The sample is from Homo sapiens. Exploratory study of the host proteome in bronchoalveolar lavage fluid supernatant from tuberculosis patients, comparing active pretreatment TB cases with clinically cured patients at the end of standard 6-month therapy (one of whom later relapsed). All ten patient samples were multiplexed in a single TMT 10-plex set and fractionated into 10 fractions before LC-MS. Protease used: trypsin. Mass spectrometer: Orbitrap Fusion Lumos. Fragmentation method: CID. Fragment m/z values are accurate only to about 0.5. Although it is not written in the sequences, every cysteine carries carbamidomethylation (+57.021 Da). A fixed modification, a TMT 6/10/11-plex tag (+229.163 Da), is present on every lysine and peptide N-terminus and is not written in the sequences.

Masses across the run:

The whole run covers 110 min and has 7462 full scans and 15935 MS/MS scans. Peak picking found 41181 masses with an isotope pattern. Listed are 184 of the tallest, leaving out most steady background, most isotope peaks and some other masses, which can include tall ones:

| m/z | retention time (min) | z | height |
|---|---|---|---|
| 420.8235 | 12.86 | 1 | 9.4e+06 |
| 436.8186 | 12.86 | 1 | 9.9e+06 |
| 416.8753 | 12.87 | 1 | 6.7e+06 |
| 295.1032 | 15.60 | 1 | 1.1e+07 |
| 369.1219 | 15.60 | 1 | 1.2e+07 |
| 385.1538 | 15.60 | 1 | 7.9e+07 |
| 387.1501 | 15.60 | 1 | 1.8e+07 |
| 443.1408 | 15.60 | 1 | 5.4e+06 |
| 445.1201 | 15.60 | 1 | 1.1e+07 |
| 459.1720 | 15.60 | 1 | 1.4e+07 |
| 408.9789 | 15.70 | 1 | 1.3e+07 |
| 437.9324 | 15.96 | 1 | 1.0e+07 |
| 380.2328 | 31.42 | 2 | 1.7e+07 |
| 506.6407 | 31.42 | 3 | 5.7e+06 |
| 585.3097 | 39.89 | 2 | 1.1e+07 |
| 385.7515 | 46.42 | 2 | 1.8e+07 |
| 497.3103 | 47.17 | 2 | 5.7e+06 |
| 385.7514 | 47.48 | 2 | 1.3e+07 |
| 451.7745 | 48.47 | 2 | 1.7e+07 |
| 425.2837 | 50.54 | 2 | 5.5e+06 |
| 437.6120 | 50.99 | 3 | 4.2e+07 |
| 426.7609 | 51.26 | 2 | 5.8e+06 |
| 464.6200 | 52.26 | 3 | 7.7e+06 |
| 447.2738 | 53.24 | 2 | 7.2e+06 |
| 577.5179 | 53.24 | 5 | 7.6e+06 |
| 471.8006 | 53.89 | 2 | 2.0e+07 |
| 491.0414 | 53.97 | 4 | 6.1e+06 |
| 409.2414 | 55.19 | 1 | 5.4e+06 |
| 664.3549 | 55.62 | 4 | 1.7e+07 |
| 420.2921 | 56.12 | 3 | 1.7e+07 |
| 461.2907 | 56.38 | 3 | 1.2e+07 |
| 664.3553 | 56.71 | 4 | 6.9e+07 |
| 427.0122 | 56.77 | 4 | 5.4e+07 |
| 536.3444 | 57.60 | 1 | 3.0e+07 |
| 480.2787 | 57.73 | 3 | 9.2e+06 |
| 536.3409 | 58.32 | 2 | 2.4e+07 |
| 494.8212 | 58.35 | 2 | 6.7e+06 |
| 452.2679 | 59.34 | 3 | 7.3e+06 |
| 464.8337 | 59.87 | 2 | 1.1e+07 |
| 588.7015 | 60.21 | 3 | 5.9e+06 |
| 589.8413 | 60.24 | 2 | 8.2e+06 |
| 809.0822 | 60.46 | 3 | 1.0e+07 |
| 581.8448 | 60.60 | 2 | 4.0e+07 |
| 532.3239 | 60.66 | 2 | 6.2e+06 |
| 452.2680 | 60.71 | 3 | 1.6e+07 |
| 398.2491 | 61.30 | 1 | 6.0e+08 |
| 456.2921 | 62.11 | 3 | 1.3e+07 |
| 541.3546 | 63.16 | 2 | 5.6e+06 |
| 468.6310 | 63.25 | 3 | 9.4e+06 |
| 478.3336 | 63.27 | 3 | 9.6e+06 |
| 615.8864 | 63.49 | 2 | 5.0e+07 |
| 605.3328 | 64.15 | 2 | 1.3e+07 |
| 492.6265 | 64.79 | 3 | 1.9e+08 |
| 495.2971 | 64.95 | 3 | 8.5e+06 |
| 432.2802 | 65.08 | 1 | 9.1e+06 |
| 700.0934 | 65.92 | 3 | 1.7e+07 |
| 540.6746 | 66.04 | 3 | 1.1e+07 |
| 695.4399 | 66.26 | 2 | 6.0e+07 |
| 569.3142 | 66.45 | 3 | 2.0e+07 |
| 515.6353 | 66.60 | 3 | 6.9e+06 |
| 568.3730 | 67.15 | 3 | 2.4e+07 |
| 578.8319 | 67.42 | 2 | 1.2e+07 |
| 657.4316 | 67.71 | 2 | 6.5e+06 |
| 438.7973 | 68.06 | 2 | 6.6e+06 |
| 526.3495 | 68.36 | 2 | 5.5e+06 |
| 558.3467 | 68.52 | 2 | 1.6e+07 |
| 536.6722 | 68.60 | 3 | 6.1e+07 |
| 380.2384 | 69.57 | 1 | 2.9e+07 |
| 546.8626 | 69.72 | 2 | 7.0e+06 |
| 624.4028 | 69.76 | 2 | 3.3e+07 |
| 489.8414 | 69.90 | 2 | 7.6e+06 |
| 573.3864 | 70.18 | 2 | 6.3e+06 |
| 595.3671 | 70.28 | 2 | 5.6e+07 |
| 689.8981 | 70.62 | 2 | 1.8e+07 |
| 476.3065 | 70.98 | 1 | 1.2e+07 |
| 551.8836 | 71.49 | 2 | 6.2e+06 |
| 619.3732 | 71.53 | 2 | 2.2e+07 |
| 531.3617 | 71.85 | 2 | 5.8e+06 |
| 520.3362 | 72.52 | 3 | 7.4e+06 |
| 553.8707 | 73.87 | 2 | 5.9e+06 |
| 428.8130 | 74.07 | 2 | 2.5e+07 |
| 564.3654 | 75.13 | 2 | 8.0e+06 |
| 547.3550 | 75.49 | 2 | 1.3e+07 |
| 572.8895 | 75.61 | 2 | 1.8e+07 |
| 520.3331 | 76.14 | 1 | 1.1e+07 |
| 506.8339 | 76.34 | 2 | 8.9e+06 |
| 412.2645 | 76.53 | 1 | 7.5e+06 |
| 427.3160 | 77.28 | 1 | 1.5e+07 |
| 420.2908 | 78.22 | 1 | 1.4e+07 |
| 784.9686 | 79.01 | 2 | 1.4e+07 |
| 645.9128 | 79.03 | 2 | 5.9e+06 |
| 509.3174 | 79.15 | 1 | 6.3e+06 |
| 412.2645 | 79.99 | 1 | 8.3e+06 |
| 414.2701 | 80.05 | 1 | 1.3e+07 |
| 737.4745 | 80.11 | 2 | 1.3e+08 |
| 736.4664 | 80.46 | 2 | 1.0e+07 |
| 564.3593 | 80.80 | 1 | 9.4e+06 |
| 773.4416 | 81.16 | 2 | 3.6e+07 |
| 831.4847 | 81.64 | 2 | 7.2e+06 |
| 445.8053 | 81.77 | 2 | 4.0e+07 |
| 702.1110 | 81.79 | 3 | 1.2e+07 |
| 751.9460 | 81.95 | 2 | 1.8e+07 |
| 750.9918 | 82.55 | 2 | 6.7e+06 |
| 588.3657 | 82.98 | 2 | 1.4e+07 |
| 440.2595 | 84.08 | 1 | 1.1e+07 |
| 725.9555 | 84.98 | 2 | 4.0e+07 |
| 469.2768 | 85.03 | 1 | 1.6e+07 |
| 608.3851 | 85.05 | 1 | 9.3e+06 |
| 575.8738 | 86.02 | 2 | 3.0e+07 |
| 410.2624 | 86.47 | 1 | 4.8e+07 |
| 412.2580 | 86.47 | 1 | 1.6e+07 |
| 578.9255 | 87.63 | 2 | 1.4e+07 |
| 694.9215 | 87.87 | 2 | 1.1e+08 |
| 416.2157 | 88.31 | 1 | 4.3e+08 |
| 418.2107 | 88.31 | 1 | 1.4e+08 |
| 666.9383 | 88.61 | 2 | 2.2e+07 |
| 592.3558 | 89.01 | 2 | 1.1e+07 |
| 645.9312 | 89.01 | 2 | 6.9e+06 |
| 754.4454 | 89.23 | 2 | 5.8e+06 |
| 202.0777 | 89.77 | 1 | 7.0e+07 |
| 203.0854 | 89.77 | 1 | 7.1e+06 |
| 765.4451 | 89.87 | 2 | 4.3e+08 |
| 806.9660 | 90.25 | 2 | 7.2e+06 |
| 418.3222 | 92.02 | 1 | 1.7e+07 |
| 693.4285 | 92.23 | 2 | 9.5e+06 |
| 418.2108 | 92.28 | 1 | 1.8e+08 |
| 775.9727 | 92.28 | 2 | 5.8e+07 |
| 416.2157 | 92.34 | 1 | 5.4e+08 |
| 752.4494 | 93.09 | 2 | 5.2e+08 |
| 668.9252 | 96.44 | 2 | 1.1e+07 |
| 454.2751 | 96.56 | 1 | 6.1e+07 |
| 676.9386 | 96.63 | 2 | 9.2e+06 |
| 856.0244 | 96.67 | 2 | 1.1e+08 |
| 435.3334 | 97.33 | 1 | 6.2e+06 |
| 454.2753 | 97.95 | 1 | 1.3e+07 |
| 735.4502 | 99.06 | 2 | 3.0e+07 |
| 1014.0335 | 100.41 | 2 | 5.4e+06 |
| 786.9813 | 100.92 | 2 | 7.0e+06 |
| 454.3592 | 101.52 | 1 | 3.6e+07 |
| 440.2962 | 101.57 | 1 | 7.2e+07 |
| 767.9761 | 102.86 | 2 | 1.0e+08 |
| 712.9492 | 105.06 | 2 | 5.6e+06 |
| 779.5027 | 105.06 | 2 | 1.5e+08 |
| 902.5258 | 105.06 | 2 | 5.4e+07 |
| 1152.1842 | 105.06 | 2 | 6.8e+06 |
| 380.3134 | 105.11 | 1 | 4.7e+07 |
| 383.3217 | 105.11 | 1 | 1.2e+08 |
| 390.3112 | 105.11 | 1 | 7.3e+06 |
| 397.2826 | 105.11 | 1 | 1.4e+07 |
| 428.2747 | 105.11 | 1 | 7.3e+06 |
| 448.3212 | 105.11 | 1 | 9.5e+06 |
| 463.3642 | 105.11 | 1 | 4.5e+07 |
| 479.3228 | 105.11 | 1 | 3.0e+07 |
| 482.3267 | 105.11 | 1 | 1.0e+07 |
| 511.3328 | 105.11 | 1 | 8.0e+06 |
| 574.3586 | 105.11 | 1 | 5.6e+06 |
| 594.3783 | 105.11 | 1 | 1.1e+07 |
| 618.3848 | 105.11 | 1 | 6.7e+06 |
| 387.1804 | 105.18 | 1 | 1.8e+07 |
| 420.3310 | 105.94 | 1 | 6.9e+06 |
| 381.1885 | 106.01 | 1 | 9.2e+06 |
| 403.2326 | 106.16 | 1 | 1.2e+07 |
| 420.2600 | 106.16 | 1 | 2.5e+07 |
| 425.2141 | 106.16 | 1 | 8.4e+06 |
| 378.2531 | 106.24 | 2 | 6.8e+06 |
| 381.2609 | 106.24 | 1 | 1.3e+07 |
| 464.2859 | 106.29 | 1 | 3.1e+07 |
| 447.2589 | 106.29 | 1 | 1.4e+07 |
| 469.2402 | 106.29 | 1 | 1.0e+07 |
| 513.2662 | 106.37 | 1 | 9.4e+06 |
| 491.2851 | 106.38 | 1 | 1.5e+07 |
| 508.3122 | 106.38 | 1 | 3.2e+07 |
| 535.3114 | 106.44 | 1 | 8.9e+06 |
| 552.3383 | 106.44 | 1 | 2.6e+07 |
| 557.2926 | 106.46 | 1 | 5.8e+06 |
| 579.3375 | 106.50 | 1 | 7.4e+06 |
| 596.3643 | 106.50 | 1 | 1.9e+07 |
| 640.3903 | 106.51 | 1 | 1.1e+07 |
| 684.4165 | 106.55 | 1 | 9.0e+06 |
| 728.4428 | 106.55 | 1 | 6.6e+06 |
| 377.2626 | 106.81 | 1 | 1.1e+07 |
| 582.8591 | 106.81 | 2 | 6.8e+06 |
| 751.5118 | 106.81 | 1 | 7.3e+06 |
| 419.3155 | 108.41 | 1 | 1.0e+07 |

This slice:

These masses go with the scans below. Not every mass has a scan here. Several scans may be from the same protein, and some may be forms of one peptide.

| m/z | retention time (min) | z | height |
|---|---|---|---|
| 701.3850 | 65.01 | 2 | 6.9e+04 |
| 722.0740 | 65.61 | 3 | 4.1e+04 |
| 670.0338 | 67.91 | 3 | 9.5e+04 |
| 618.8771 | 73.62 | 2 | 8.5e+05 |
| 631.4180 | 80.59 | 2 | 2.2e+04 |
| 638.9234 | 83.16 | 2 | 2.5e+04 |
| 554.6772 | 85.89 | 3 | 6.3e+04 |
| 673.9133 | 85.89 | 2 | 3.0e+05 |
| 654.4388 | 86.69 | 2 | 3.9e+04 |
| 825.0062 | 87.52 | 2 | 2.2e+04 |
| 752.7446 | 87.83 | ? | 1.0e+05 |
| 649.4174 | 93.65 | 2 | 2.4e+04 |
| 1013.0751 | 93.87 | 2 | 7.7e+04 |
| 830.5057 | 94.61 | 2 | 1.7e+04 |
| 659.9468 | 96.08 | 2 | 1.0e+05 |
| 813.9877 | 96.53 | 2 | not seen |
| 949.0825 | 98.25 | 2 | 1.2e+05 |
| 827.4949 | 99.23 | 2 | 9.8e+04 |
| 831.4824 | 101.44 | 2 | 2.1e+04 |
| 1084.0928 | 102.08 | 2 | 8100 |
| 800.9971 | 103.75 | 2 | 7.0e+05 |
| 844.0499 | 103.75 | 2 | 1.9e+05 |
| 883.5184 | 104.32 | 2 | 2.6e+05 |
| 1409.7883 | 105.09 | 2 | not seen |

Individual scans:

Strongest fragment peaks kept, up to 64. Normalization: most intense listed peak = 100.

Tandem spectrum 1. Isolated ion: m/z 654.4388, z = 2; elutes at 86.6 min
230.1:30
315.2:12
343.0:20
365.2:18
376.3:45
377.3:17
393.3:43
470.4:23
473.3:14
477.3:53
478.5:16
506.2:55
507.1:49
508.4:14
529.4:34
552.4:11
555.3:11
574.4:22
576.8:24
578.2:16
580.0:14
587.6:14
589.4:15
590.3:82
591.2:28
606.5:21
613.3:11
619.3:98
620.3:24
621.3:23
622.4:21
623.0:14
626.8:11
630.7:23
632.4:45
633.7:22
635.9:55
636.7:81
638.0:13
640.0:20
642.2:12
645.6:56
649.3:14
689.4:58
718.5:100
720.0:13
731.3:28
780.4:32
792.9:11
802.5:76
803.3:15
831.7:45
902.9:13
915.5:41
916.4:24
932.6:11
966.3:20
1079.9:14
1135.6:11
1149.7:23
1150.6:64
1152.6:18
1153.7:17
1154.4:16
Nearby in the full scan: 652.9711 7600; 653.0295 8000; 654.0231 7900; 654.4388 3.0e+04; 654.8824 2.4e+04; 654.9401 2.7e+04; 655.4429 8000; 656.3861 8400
Peak identities: 376.3 (y1 +K); 477.3 (y2 +T); 590.3 (y3 +L); 689.4 (y4 +V); 802.5 (y5 +L); 915.5 (y6 +L); 393.3 (b1 +Y); 506.2 (b2 +L); 619.3 (b3 +L); 718.5 (b4 +V); 831.7 (b5 +L); 932.6 (b6 +T); 365.2 (a1); 645.6 (parent-H2O++); 478.5 (y2 M+1); 620.3 (b3 M+1); 803.3 (y5 M+1); 916.4 (y6 M+1)
Sequence: YLLVLTK
Estimated confidence: 50%
Close rivals: YLIVITK - 50%
The I/L forms fit the peaks equally well.
Protein: E3 ubiquitin-protein ligase RNF213 (RNF213, Q63HN8) (or a close relative)

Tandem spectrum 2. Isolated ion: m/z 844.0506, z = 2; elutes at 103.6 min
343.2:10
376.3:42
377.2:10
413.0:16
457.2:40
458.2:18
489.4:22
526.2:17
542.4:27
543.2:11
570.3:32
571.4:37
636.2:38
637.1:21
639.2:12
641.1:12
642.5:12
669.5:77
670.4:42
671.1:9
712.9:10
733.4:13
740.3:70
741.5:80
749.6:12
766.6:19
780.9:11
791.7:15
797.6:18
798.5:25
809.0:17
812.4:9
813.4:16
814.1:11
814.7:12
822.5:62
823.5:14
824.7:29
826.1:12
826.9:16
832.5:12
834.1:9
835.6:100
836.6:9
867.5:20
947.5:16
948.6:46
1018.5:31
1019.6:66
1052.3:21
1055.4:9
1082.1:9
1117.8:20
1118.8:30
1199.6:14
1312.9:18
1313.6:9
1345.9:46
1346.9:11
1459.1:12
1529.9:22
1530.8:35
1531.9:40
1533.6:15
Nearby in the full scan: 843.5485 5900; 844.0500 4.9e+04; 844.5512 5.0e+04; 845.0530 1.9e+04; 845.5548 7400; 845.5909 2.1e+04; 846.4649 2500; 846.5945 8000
Peak identities: 376.3 (y1 +K); 489.4 (y2 +L); 636.2 (y3 +F); 749.6 (y4 +L); 947.5 (y6 +TP); 1018.5 (y7 +A); 1117.8 (y8 +V); 343.2 (b1 +L); 457.2 (b2 +N); 570.3 (b3 +L); 669.5 (b4 +V); 740.3 (b5 +A); 542.4 (a3); 377.2 (y1 M+1); 637.1 (y3 M+1); 670.4 (b4 M+1)
Sequence: LNLVATPLFLK
Estimated confidence: 99%
Close rivals: none in contention
Protein: Complement C5 (C5, P01031)

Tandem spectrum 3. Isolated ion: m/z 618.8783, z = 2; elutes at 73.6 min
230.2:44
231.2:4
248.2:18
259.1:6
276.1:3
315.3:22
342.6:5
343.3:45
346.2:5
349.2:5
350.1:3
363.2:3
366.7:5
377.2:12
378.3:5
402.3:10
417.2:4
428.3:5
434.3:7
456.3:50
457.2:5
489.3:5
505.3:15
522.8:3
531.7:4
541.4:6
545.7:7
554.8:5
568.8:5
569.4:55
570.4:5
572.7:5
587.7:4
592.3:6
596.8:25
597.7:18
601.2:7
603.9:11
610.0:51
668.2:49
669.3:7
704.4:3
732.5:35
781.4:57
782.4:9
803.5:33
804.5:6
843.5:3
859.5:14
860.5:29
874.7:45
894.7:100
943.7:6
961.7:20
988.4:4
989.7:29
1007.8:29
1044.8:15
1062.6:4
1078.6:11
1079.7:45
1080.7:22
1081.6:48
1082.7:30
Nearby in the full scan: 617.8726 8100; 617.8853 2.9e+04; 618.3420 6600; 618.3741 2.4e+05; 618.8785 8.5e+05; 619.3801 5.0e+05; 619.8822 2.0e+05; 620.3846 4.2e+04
Peak identities: nothing assigned
Sequence: unassigned

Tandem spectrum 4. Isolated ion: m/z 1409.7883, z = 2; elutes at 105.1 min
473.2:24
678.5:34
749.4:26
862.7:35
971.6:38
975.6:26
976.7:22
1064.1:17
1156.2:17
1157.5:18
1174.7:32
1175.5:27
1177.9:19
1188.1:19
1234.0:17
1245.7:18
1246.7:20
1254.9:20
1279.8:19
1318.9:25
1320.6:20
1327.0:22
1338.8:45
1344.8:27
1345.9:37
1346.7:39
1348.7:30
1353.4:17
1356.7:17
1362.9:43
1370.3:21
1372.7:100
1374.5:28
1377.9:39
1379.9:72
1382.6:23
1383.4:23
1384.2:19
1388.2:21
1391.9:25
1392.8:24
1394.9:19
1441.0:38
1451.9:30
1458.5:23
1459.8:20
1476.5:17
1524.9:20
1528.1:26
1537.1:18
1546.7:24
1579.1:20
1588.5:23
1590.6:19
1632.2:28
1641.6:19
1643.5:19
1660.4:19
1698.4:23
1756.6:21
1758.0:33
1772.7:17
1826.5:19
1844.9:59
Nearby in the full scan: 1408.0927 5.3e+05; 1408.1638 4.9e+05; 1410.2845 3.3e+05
Peak identities: 473.2 (y2 +PK); 1246.7 (y10); 678.5 (b4); 749.4 (b5 +A); 862.7 (b6 +L); 975.6 (b7 +L); 1391.9 (b11-H2O or y11-H2O)
Sequence: YTIAALLSPYSYSTTAVVTNPK
Estimated confidence: 90%
Close rivals: none in contention
Protein: Transthyretin (TTR, P02766)

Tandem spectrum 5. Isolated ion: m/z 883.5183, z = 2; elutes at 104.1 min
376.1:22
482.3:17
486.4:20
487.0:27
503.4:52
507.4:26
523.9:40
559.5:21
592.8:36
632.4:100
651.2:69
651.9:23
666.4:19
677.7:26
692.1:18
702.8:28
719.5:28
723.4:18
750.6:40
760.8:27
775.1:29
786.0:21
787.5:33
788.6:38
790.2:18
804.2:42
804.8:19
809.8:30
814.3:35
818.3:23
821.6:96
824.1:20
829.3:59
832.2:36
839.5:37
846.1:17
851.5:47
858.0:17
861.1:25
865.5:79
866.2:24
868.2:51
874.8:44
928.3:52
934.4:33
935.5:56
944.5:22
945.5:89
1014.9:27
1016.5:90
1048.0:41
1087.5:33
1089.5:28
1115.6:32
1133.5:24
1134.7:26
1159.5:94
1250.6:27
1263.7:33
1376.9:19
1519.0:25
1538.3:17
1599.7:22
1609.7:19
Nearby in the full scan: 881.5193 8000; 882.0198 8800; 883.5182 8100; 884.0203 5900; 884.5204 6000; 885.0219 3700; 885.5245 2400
Peak identities: 376.1 (y1 +K); 651.2 (y3 +FQ); 750.6 (y4 +V); 821.6 (y5 +A); 934.4 (y6 +I); 1048.0 (y7 +L); 1134.7 (y8 +S); 1263.7 (y9 +E); 1376.9 (y10 +I); 503.4 (b2 +CI); 632.4 (b3 +E); 719.5 (b4 +S); 945.5 (b6 +LI); 1016.5 (b7 +A); 1115.6 (b8 +V); 486.4 (y2-H2O or b2-NH3); 874.8 (parent-H2O++)
Sequence: CIESLIAVFQK
Estimated confidence: 99%
Close rivals: none in contention
Protein: Protein S100-A11 (S100A11, P31949)

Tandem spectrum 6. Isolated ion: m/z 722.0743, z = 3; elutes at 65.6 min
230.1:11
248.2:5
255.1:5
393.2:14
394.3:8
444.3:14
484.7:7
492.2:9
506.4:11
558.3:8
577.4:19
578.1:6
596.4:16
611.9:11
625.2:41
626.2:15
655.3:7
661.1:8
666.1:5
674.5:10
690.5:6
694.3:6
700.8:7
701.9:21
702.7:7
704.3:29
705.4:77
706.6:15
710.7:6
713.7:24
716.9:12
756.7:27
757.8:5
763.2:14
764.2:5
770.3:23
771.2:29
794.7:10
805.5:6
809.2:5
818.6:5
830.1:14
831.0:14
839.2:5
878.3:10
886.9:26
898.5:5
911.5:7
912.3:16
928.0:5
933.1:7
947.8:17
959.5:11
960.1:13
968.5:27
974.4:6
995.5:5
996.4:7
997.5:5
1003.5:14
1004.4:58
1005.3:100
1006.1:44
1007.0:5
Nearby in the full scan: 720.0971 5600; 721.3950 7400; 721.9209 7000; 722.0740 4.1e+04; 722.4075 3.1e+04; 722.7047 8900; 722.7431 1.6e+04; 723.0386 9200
Peak identities: 625.2 (y6); 492.2 (y7++ +K); 701.9 (y10++ +YQQ); 794.7 (y11++ +W); 830.1 (y12++ +A); 886.9 (y13++ +L); 393.2 (b1 +Y); 506.4 (b2 +L); 577.4 (b3 +A); 763.2 (b4 +W); 770.3 (b8++); 911.5 (b11++ +PGQ); 995.5 (b13++ +AP); 255.1 (y2-NH3); 898.5 (a5); 626.2 (y6 M+1); 764.2 (b4 M+1)
Sequence: YLAWYQQKPGQAPR
Estimated confidence: 99%
Close rivals: none in contention
Protein: Immunoglobulin kappa variable 3-20 (IGKV3-20, P01619) (or a close relative)

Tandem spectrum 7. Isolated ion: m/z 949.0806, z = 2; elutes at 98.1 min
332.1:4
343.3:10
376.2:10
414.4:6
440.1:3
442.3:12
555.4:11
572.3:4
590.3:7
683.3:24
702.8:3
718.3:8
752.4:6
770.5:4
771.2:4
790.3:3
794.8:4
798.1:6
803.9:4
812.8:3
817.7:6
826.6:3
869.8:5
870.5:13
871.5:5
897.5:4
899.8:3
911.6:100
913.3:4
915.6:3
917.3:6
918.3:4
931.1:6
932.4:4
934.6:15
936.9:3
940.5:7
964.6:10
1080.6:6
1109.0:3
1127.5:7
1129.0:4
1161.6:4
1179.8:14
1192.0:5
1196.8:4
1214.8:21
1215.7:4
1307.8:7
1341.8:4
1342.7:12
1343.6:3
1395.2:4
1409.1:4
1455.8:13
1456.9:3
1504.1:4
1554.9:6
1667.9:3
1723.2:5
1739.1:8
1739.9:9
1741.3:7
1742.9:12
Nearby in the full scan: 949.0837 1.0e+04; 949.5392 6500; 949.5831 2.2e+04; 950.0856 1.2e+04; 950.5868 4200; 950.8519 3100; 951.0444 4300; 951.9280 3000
Peak identities: 376.2 (y1 +K); 590.3 (y3 +TL); 718.3 (y4 +Q); 817.7 (y5 +V); 964.6 (y6 +F); 1127.5 (y7 +Y); 1214.8 (y8 +S); 1342.7 (y9 +Q); 1455.8 (y10 +I); 1554.9 (y11 +V); 343.3 (b1 +L); 442.3 (b2 +V); 555.4 (b3 +I); 683.3 (b4 +Q); 770.5 (b5 +S); 1080.6 (b7 +YF); 1179.8 (b8 +V); 1307.8 (b9 +Q); 572.3 (y3-H2O); 1196.8 (y8-H2O); 752.4 (b5-H2O); 915.6 (b6-H2O); 1161.6 (b8-H2O); 414.4 (a2); 1215.7 (y8 M+1); 1343.6 (y9 M+1); 1456.9 (y10 M+1)
Sequence: LVIQSYFVQTLK
Estimated confidence: 99%
Close rivals: none in contention
Protein: Intraflagellar transport protein 25 homolog (IFT25, Q9Y547)

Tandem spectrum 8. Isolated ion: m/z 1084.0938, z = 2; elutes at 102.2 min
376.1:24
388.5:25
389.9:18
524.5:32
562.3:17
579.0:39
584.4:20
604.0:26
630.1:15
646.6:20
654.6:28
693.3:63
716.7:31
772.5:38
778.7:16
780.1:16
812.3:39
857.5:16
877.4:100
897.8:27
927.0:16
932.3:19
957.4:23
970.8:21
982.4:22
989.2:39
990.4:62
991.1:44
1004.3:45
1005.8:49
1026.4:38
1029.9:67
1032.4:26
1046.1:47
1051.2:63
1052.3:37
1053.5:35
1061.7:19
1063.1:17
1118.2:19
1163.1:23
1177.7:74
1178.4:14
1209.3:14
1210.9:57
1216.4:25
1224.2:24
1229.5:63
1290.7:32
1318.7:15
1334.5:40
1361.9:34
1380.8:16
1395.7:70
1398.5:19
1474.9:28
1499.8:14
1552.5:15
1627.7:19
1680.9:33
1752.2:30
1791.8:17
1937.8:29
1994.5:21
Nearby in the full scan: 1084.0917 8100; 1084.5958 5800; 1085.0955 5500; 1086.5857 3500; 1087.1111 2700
Peak identities: 376.1 (y1 +K); 772.5 (y4 +PWL); 932.3 (y5 +C); 1177.7 (y8 +GST); 1290.7 (y9 +I); 1361.9 (y10 +A); 1474.9 (y11 +L); 579.0 (b2 +WY); 693.3 (b3 +N); 877.4 (b5 +LA); 990.4 (b6 +I); 1395.7 (b10); 1791.8 (b13 +PWL)
Sequence: WYNLAIGSTCPWLK
Estimated confidence: 99%
Close rivals: none in contention
Protein: Protein AMBP (AMBP, P02760)

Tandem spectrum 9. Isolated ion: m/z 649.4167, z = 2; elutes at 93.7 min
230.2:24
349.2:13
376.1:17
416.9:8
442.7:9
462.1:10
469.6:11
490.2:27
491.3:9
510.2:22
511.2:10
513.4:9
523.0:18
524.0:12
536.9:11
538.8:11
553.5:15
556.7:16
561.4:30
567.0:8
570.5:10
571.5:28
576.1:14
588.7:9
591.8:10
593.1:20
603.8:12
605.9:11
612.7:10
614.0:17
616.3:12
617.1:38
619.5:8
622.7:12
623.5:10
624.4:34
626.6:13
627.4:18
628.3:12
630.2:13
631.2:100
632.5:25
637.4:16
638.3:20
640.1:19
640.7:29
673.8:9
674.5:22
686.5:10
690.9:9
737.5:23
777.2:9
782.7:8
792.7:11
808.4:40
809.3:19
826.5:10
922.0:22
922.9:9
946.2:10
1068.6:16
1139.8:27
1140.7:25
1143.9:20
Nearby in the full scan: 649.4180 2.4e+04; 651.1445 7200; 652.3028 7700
Peak identities: 376.1 (y1 +K); 624.4 (y3 +TF); 737.5 (y4 +L); 808.4 (y5 +A); 490.2 (b2 +FL); 561.4 (b3 +A); 674.5 (b4 +L); 349.2 (a1); 640.7 (parent-H2O++); 491.3 (b2 M+1); 809.3 (y5 M+1)
Sequence: FLALTFK
Estimated confidence: 99%
Close rivals: none in contention
Protein: FYVE, RhoGEF and PH domain-containing protein 5 (FGD5, Q6ZNL6)

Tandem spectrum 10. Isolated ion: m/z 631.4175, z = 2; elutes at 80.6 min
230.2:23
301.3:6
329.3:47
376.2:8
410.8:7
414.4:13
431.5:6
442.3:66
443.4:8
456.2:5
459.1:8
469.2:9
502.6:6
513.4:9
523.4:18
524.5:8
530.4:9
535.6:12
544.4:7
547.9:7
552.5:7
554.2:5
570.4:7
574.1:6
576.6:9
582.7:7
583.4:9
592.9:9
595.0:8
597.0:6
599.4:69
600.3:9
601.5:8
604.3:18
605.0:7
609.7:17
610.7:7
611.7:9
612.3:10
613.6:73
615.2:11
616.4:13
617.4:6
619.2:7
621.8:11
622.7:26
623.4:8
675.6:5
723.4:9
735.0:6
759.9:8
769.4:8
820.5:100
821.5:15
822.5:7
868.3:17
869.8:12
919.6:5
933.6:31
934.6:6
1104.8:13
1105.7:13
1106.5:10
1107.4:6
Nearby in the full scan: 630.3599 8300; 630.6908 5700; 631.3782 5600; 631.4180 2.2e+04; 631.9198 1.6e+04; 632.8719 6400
Peak identities: 376.2 (y1 +K); 523.4 (y2 +F); 723.4 (y4 +TV); 820.5 (y5 +P); 410.8 (y5++); 933.6 (y6 +I); 329.3 (b1 +V); 442.3 (b2 +I); 604.3 (y3-H2O); 301.3 (a1); 414.4 (a2); 622.7 (parent-H2O++); 443.4 (b2 M+1); 524.5 (y2 M+1); 821.5 (y5 M+1); 934.6 (y6 M+1)
Sequence: VIPTVFK
Estimated confidence: 98%
Close rivals: none in contention
Protein: Indoleamine 2,3-dioxygenase 1 (IDO1, P14902)

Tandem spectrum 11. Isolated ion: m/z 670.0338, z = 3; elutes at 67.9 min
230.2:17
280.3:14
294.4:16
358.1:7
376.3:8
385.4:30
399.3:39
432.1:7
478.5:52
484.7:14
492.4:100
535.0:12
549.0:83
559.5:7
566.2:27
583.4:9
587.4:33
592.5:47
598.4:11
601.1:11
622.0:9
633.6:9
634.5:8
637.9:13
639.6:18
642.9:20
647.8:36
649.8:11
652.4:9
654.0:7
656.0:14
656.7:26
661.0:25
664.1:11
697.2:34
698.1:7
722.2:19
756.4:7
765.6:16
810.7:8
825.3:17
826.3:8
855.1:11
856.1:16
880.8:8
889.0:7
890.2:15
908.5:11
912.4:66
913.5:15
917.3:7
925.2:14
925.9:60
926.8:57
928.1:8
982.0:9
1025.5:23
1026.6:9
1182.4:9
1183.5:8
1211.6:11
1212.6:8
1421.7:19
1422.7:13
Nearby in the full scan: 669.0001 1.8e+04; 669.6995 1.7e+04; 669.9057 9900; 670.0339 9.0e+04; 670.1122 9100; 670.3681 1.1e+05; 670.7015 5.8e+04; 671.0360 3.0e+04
Peak identities: 566.2 (y5); 697.2 (y6 +M); 825.3 (y7 +Q); 912.4 (y8 +S); 1025.5 (y9 +L); 1211.6 (y10 +W); 1421.7 (y12 +PI); 587.4 (b1 +K); 294.4 (b1++); 399.3 (b3++ +PI); 492.4 (b4++ +W); 549.0 (b5++ +L); 592.5 (b6++ +S); 656.7 (b7++ +Q); 722.2 (b8++ +M); 765.6 (b9++ +S); 889.0 (b11++ +CS); 917.3 (b12++ +G); 654.0 (y11-H2O++); 583.4 (b6-H2O++); 756.4 (b9-H2O++); 908.5 (b12-H2O++); 559.5 (a1); 664.1 (parent-H2O+++); 698.1 (y6 M+1); 826.3 (y7 M+1); 913.5 (y8 M+1); 1026.6 (y9 M+1); 1212.6 (y10 M+1); 1422.7 (y12 M+1)
Sequence: KPIWLSQMSCSGR
Estimated confidence: 99%
Close rivals: none in contention
Protein: CD5 antigen-like (CD5L, O43866)

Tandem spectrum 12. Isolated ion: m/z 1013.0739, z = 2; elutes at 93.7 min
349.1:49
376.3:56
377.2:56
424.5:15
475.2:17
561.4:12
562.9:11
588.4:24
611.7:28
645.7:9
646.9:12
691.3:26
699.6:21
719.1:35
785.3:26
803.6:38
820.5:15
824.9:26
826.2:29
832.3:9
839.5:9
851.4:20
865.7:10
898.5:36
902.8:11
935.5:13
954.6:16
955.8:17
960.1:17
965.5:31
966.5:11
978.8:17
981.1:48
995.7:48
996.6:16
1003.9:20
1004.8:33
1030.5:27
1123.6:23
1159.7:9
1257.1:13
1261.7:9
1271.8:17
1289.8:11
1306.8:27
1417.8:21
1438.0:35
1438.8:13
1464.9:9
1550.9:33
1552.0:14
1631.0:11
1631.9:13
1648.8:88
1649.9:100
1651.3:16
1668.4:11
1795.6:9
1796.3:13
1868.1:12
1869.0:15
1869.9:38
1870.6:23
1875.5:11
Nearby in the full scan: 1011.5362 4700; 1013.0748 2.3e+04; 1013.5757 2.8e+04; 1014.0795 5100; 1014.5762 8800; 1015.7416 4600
Peak identities: 376.3 (y1 +K); 475.2 (y2 +V); 588.4 (y3 +L); 803.6 (y5 +SQ); 902.8 (y6 +V); 1030.5 (y7 +Q); 1159.7 (y8 +E); 1306.8 (y9 +F); 1464.9 (y11 +GT); 1648.8 (y13 +PS); 824.9 (y13++); 377.2 (b1 +F); 561.4 (b3 +PS); 995.7 (b7); 1123.6 (b8 +Q); 1438.0 (b11 +VSQ); 1550.9 (b12 +L); 1649.9 (b13 +V); 1289.8 (y9-NH3); 349.1 (a1); 691.3 (a5); 1631.9 (b13-H2O or y13-NH3); 1003.9 (parent-H2O++); 996.6 (b7 M+1); 1438.8 (b11 M+1)
Sequence: FPSGTFEQVSQLVK
Estimated confidence: 99%
Close rivals: none in contention
Protein: Vitamin D-binding protein (GC, P02774)

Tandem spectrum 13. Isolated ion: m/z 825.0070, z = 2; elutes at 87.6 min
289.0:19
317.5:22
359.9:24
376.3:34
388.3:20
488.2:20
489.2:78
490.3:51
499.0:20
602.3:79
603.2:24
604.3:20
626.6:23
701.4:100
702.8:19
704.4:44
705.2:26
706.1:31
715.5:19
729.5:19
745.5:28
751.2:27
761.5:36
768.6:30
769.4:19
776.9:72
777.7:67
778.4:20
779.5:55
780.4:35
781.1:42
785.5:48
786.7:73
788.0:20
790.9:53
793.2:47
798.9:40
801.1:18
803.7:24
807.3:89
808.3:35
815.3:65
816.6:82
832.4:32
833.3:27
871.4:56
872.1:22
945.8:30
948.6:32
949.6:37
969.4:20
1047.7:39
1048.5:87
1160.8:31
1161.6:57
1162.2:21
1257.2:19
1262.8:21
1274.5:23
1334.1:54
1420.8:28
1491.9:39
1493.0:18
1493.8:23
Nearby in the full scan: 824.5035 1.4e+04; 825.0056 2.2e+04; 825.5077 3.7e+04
Peak identities: 376.3 (y1 +K); 704.4 (y4 +TNL); 948.6 (y6 +ML); 1047.7 (y7 +V); 1160.8 (y8 +I); 388.3 (b2 +SA); 602.3 (b4 +TI); 701.4 (b5 +V); 832.4 (b6 +M); 289.0 (a1); 489.2 (b3 or y2); 705.2 (y4 M+1)
Sequence: SATIVMLTNLK
Estimated confidence: 99%
Close rivals: none in contention
Protein: Receptor-type tyrosine-protein phosphatase epsilon (PTPRE, P23469)

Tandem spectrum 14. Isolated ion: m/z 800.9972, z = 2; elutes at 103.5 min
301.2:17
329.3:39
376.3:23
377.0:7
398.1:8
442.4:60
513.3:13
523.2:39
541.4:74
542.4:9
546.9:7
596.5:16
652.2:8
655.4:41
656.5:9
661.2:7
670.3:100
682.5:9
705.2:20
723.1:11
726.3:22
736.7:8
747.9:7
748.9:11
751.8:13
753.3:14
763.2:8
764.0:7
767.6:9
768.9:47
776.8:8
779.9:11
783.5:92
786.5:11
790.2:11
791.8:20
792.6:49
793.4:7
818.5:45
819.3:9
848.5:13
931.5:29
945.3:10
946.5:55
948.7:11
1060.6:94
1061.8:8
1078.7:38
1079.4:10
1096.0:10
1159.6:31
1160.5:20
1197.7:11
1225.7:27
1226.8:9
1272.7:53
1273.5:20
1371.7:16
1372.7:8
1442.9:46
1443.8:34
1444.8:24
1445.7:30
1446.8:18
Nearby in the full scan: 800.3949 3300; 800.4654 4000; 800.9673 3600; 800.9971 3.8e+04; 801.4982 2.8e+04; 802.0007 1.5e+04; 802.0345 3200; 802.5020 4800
Peak identities: 376.3 (y1 +K); 523.2 (y2 +F); 670.3 (y3 +F); 783.5 (y4 +I); 946.5 (y5 +Y); 1060.6 (y6 +N); 1159.6 (y7 +V); 1272.7 (y8 +L); 329.3 (b1 +V); 442.4 (b2 +L); 541.4 (b3 +V); 655.4 (b4 +N); 818.5 (b5 +Y); 931.5 (b6 +I); 1078.7 (b7 +F); 1225.7 (b8 +F); 301.2 (a1); 513.3 (a3); 1197.7 (a8); 791.8 (parent-H2O++); 542.4 (b3 M+1); 656.5 (b4 M+1); 819.3 (b5 M+1); 1061.8 (y6 M+1); 1160.5 (y7 M+1); 1226.8 (b8 M+1); 1273.5 (y8 M+1)
Sequence: VLVNYIFFK
Estimated confidence: 99%
Close rivals: none in contention
Protein: Alpha-1-antichymotrypsin (SERPINA3, P01011) (or a close relative)

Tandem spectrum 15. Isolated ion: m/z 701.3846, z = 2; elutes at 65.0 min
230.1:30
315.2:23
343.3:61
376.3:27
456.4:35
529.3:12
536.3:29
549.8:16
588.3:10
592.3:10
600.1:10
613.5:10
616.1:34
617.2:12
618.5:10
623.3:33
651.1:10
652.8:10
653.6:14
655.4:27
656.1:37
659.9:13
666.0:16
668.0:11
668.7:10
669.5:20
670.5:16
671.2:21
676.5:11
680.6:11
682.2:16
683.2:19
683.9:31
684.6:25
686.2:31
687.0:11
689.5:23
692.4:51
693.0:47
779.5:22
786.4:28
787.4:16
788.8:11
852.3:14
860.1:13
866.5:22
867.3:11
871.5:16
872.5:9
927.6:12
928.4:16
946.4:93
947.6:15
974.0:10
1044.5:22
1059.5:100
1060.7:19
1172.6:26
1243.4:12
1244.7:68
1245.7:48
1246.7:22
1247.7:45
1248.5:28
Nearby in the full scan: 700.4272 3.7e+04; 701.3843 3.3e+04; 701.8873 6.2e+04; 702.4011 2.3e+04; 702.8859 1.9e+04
Peak identities: 376.3 (y1 +K); 536.3 (y2 +C); 623.3 (y3 +S); 786.4 (y4 +Y); 946.4 (y5 +C); 1059.5 (y6 +L); 343.3 (b1 +L); 456.4 (b2 +L); 779.5 (b4 +CY); 866.5 (b5 +S); 928.4 (y5-H2O); 315.2 (a1); 588.3 (a3); 692.4 (parent-H2O++); 787.4 (y4 M+1); 947.6 (y5 M+1); 1060.7 (y6 M+1)
Sequence: LLCYSCK
Estimated confidence: 99%
Close rivals: none in contention
Protein: Prostate stem cell antigen (PSCA, O43653)

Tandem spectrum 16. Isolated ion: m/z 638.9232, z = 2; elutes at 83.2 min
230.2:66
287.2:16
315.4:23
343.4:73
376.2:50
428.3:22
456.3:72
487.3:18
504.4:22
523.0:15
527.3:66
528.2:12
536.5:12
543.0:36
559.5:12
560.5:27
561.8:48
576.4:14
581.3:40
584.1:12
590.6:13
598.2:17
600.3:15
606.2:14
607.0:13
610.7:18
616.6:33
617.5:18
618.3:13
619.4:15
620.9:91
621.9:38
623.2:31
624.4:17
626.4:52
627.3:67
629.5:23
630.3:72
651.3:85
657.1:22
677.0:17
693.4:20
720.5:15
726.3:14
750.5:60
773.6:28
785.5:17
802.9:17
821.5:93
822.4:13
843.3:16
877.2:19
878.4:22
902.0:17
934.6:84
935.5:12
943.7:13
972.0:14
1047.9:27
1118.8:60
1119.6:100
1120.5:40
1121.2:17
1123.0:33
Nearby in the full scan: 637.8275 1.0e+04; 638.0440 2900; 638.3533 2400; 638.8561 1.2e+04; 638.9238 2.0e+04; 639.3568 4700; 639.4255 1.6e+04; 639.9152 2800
Compared with scan 5, this peptide measures about 489.19 Da lighter. The peaks in common include scan 5's y1, y3, y4, y5 and y6. Shifted by that mass: scan 5's b6 to 456.3 (b2 here), b7 to 527.3 (b3 here), b8 to 626.4 (b4 here).
Peak identities: 376.2 (y1 +K); 504.4 (y2 +Q); 651.3 (y3 +F); 750.5 (y4 +V); 821.5 (y5 +A); 934.6 (y6 +I); 456.3 (b2 +LI); 527.3 (b3 +A); 626.4 (b4 +V); 773.6 (b5 +F); 487.3 (y2-NH3); 315.4 (a1); 428.3 (a2); 630.3 (parent-H2O++); 528.2 (b3 M+1); 822.4 (y5 M+1); 935.5 (y6 M+1)
Sequence: LIAVFQK
Estimated confidence: 99%
Close rivals: none in contention
Protein: Protein S100-A11 (S100A11, P31949)

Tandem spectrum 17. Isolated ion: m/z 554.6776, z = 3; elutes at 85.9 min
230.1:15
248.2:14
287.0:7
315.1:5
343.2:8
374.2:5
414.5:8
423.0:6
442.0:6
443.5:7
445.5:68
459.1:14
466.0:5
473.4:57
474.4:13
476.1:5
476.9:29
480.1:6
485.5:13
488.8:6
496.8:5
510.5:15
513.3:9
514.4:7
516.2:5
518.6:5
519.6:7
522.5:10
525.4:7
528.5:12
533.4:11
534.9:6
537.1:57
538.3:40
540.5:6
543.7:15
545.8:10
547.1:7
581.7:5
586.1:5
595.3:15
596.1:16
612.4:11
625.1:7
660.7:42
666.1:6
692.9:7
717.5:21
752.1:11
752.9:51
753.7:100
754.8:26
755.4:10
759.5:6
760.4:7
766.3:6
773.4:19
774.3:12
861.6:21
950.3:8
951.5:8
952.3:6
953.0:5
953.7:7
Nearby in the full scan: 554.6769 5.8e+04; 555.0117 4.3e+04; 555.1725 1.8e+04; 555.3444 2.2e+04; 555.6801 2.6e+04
Peak identities: 473.4 (y2 +PK); 445.5 (y5++ +LFR); 625.1 (y8++ +VME); 660.7 (y9++ +A); 343.2 (b1 +I); 414.5 (b2 +A); 513.3 (b3 +V); 773.4 (b5 +ME); 595.3 (b8++ +LFR); 612.4 (y3-NH3); 759.5 (y4-NH3); 755.4 (b5-H2O); 485.5 (a3); 474.4 (y2 M+1); 774.3 (b5 M+1)
Sequence: IAVMELFRPK
Estimated confidence: 60%
Close rivals: none in contention
Protein: DNA damage-binding protein 1 (DDB1, Q16531), if the peptide is right

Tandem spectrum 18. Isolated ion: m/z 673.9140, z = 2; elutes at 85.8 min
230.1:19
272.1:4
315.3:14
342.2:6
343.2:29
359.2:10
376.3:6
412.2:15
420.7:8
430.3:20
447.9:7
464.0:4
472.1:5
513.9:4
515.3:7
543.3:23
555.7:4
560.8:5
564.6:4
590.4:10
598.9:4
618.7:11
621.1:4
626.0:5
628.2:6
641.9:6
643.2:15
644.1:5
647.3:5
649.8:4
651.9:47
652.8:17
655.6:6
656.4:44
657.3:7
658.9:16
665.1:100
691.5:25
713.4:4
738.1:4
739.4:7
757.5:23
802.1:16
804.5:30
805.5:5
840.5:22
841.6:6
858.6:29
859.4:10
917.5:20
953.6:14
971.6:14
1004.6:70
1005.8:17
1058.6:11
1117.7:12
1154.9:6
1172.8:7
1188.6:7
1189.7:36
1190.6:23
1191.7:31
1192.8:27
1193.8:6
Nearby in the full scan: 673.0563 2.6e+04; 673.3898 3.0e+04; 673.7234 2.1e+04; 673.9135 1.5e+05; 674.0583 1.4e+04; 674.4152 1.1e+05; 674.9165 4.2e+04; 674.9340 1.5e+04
Peak identities: 376.3 (y3 +SNR); 590.4 (y5 +TL); 691.5 (y6 +T); 804.5 (y7 +L); 917.5 (y8 +L); 1004.6 (y9 +S); 343.2 (b1 +L); 430.3 (b2 +S); 543.3 (b3 +L); 656.4 (b4 +L); 757.5 (b5 +T); 858.6 (b6 +T); 971.6 (b7 +L); 1058.6 (b8 +S); 1172.8 (b9 +N); 272.1 (y2-NH3); 359.2 (y3-NH3); 412.2 (b2-H2O); 739.4 (b5-H2O); 840.5 (b6-H2O); 953.6 (b7-H2O); 315.3 (a1); 665.1 (parent-H2O++); 657.3 (b4 M+1); 805.5 (y7 M+1); 841.6 (b6-H2O M+1); 859.4 (b6 M+1); 1005.8 (y9 M+1)
Sequence: LSLLTTLSNR
Estimated confidence: 99%
Close rivals: none in contention
Protein: Vitamin D-binding protein (GC, P02774)

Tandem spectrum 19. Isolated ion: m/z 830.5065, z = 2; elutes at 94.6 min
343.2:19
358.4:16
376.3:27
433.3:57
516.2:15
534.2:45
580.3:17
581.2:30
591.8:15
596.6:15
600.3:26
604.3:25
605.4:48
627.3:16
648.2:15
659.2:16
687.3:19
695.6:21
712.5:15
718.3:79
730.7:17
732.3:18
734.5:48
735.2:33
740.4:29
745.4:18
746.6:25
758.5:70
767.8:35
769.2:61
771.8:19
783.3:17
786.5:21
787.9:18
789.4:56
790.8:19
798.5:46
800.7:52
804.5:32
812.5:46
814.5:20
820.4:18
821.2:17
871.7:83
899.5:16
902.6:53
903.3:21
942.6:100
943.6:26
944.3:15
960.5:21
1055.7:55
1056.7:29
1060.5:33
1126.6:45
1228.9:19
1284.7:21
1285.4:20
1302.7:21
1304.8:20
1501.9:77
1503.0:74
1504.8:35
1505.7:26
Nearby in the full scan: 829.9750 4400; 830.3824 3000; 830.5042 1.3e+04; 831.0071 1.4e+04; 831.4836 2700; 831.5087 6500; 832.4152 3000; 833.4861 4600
Peak identities: 376.3 (y1 +K); 433.3 (y2 +G); 534.2 (y3 +T); 605.4 (y4 +A); 718.3 (y5 +I); 789.4 (y6 +A); 902.6 (y7 +I); 1060.5 (y9 +SA); 1302.7 (y11 +LE); 600.3 (b4); 687.3 (b5 +S); 758.5 (b6 +A); 871.7 (b7 +I); 942.6 (b8 +A); 1055.7 (b9 +I); 1126.6 (b10 +A); 1284.7 (b12 +TG); 740.4 (b6-H2O); 358.4 (b2 or y1-H2O); 943.6 (b8 M+1); 1056.7 (b9 M+1)
Sequence: GALESAIAIATGK
Estimated confidence: 99%
Close rivals: none in contention
Protein: Pro-cathepsin H (CTSH, P09668)

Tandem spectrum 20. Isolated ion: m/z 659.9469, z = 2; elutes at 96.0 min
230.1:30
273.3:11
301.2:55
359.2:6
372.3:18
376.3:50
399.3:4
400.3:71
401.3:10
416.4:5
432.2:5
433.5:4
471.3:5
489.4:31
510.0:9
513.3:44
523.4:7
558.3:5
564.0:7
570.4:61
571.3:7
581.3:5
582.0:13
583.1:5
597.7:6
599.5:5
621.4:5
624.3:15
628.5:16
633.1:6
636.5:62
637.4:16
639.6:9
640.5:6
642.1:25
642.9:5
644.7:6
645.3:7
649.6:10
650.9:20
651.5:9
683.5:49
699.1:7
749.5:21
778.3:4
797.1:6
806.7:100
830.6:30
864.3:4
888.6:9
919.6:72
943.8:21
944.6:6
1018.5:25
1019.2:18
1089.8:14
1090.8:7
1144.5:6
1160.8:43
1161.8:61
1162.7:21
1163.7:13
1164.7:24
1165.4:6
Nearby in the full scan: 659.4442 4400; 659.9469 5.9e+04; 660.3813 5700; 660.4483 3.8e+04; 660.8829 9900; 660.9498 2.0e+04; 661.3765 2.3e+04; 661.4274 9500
Peak identities: 376.3 (y1 +K); 489.4 (y2 +L); 636.5 (y3 +F); 749.5 (y4 +I); 806.7 (y5 +G); 919.6 (y6 +I); 510.0 (y7++ +V); 301.2 (b1 +A); 400.3 (b2 +V); 513.3 (b3 +I); 570.4 (b4 +G); 683.5 (b5 +I); 830.6 (b6 +F); 943.8 (b7 +L); 359.2 (y1-NH3); 471.3 (y2-H2O); 273.3 (a1); 372.3 (a2); 650.9 (parent-H2O++); 401.3 (b2 M+1); 571.3 (b4 M+1); 637.4 (y3 M+1)
Sequence: AVIGIFLK
Estimated confidence: 50%
Close rivals: AVLGIFLK - 50%
The I/L forms fit the peaks equally well.
Protein: Carbonic anhydrase 2 (CA2, P00918) (or a close relative)

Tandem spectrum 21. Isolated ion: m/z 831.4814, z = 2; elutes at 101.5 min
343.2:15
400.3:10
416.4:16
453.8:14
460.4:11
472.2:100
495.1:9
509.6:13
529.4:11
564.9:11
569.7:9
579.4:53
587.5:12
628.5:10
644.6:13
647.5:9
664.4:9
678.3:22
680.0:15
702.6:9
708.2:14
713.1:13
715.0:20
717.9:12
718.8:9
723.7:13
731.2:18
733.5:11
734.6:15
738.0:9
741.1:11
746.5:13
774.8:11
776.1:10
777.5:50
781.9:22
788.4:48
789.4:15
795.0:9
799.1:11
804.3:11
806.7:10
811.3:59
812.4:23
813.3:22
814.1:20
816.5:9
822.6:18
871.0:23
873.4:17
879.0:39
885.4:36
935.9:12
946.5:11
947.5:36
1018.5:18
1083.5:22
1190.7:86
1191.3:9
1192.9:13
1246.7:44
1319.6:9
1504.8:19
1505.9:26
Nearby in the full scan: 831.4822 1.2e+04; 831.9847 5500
Peak identities: 472.2 (y4); 587.5 (y5 +N[Deamidated]); 885.4 (y9); 1083.5 (y11 +VV); 1246.7 (y12 +Y); 416.4 (b1 +W); 579.4 (b2 +Y); 678.3 (b3 +V); 777.5 (b4 +V); 947.5 (b6 +GL); 1018.5 (b7 +A); 1190.7 (b9 +GN[Deamidated]); 816.5 (b5-H2O); 822.6 (parent-H2O++)
Sequence: WYVVGLAGN[Deamidated]AILR
Estimated confidence: 99%
Close rivals: none in contention
Protein: Neutrophil gelatinase-associated lipocalin (LCN2, P80188)

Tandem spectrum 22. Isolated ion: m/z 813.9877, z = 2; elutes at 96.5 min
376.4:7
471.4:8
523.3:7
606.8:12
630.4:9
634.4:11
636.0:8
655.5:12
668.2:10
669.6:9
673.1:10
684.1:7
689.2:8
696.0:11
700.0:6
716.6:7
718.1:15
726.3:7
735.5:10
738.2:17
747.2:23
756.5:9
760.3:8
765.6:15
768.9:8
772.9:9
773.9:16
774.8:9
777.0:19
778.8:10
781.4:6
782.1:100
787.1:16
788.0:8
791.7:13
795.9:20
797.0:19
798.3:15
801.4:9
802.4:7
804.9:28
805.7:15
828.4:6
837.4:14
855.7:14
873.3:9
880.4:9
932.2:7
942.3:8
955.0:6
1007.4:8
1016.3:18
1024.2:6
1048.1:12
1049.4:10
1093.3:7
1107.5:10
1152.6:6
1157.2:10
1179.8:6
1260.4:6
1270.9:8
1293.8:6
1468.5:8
Peak identities: 376.4 (y1 +K); 523.3 (y2 +F); 880.4 (y5 +PM[Oxidation]L); 471.4 (b2 +QL); 634.4 (b3 +Y); 804.9 (parent-H2O++)
Sequence: QLYLPM[Oxidation]LFK
Estimated confidence: 90%
Close rivals: none in contention
Protein: Exportin-1 (XPO1, O14980)

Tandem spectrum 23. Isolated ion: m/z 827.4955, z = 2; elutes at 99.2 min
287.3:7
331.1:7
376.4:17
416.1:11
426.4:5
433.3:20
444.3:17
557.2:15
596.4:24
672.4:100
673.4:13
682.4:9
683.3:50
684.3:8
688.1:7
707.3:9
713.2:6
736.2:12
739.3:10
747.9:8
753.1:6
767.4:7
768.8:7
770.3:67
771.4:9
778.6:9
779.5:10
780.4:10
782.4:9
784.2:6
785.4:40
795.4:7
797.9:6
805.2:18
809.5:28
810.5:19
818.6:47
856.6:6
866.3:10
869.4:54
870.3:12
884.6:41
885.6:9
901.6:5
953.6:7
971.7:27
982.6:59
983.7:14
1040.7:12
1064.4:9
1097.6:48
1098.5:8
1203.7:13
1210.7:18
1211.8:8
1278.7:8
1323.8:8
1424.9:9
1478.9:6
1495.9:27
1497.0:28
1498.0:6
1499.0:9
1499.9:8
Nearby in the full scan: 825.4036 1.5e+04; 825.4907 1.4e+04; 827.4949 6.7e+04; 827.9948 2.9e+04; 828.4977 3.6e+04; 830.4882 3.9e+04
Peak identities: 433.3 (y2 +GK); 596.4 (y3 +Y); 683.3 (y4 +S); 770.3 (y5 +S); 869.4 (y6 +V); 982.6 (y7 +I); 1097.6 (y8 +D); 1210.7 (y9 +L); 1323.8 (y10 +L); 444.3 (b2 +TL); 672.4 (b4 +LD); 785.4 (b5 +I); 884.6 (b6 +V); 971.7 (b7 +S); 1278.7 (b10 +SYG); 426.4 (b2-H2O); 767.4 (b5-H2O); 953.6 (b7-H2O); 1040.7 (b8-H2O); 1203.7 (b9-H2O); 856.6 (a6); 818.6 (parent-H2O++); 673.4 (b4 M+1); 684.3 (y4 M+1); 771.4 (y5 M+1); 870.3 (y6 M+1); 885.6 (b6 M+1); 983.7 (y7 M+1); 1098.5 (y8 M+1); 1211.8 (y9 M+1)
Sequence: TLLDIVSSYGK
Estimated confidence: 99%
Close rivals: none in contention
Protein: Beta-hexosaminidase subunit alpha (HEXA, P06865)

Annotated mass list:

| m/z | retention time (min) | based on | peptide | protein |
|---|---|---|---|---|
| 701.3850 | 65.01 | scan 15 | LLCYSCK | PSCA |
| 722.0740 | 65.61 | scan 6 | YLAWYQQKPGQAPR | IGKV3-20 (or a close relative) |
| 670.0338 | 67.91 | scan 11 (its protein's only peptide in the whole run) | KPIWLSQMSCSGR | CD5L (rests on one peptide) |
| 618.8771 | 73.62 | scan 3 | unassigned | - |
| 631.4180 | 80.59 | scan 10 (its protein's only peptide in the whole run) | VIPTVFK | IDO1 (rests on one peptide) |
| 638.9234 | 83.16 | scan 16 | LIAVFQK | S100A11 |
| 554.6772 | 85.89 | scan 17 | IAVMELFRPK (uncertain) | DDB1, if the peptide is right |
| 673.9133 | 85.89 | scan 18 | LSLLTTLSNR | GC |
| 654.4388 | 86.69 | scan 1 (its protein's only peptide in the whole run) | YLLVLTK (I or L uncertain) | RNF213 (or a close relative) (rests on one peptide) |
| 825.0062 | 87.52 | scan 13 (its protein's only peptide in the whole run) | SATIVMLTNLK | PTPRE (rests on one peptide) |
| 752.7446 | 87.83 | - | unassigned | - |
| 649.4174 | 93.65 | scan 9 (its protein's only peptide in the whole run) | FLALTFK | FGD5 (rests on one peptide) |
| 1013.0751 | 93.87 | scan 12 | FPSGTFEQVSQLVK | GC |
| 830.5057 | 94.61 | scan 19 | GALESAIAIATGK | CTSH |
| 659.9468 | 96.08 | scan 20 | AVIGIFLK (I or L uncertain) | CA2 (or a close relative) |
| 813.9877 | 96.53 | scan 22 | QLYLPM[Oxidation]LFK | XPO1 |
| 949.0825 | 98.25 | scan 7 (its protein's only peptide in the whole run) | LVIQSYFVQTLK | IFT25 (rests on one peptide) |
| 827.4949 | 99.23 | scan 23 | TLLDIVSSYGK | HEXA |
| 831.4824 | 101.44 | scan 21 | WYVVGLAGN[Deamidated]AILR | LCN2 |
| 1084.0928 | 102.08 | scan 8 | WYNLAIGSTCPWLK | AMBP |
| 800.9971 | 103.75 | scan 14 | VLVNYIFFK | SERPINA3 (or a close relative) |
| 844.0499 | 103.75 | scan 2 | LNLVATPLFLK | C5 |
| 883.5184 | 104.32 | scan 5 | CIESLIAVFQK | S100A11 |
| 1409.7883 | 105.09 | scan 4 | YTIAALLSPYSYSTTAVVTNPK | TTR |

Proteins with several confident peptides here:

- Scans 5 and 16: 2 peptides of Protein S100-A11 (S100A11, P31949). These scans cover residues 13-23 of its 105 residues.
- Scans 12 and 18: 2 peptides of Vitamin D-binding protein (GC, P02774). These scans cover residues 52-65 and 209-218 of its 474 residues.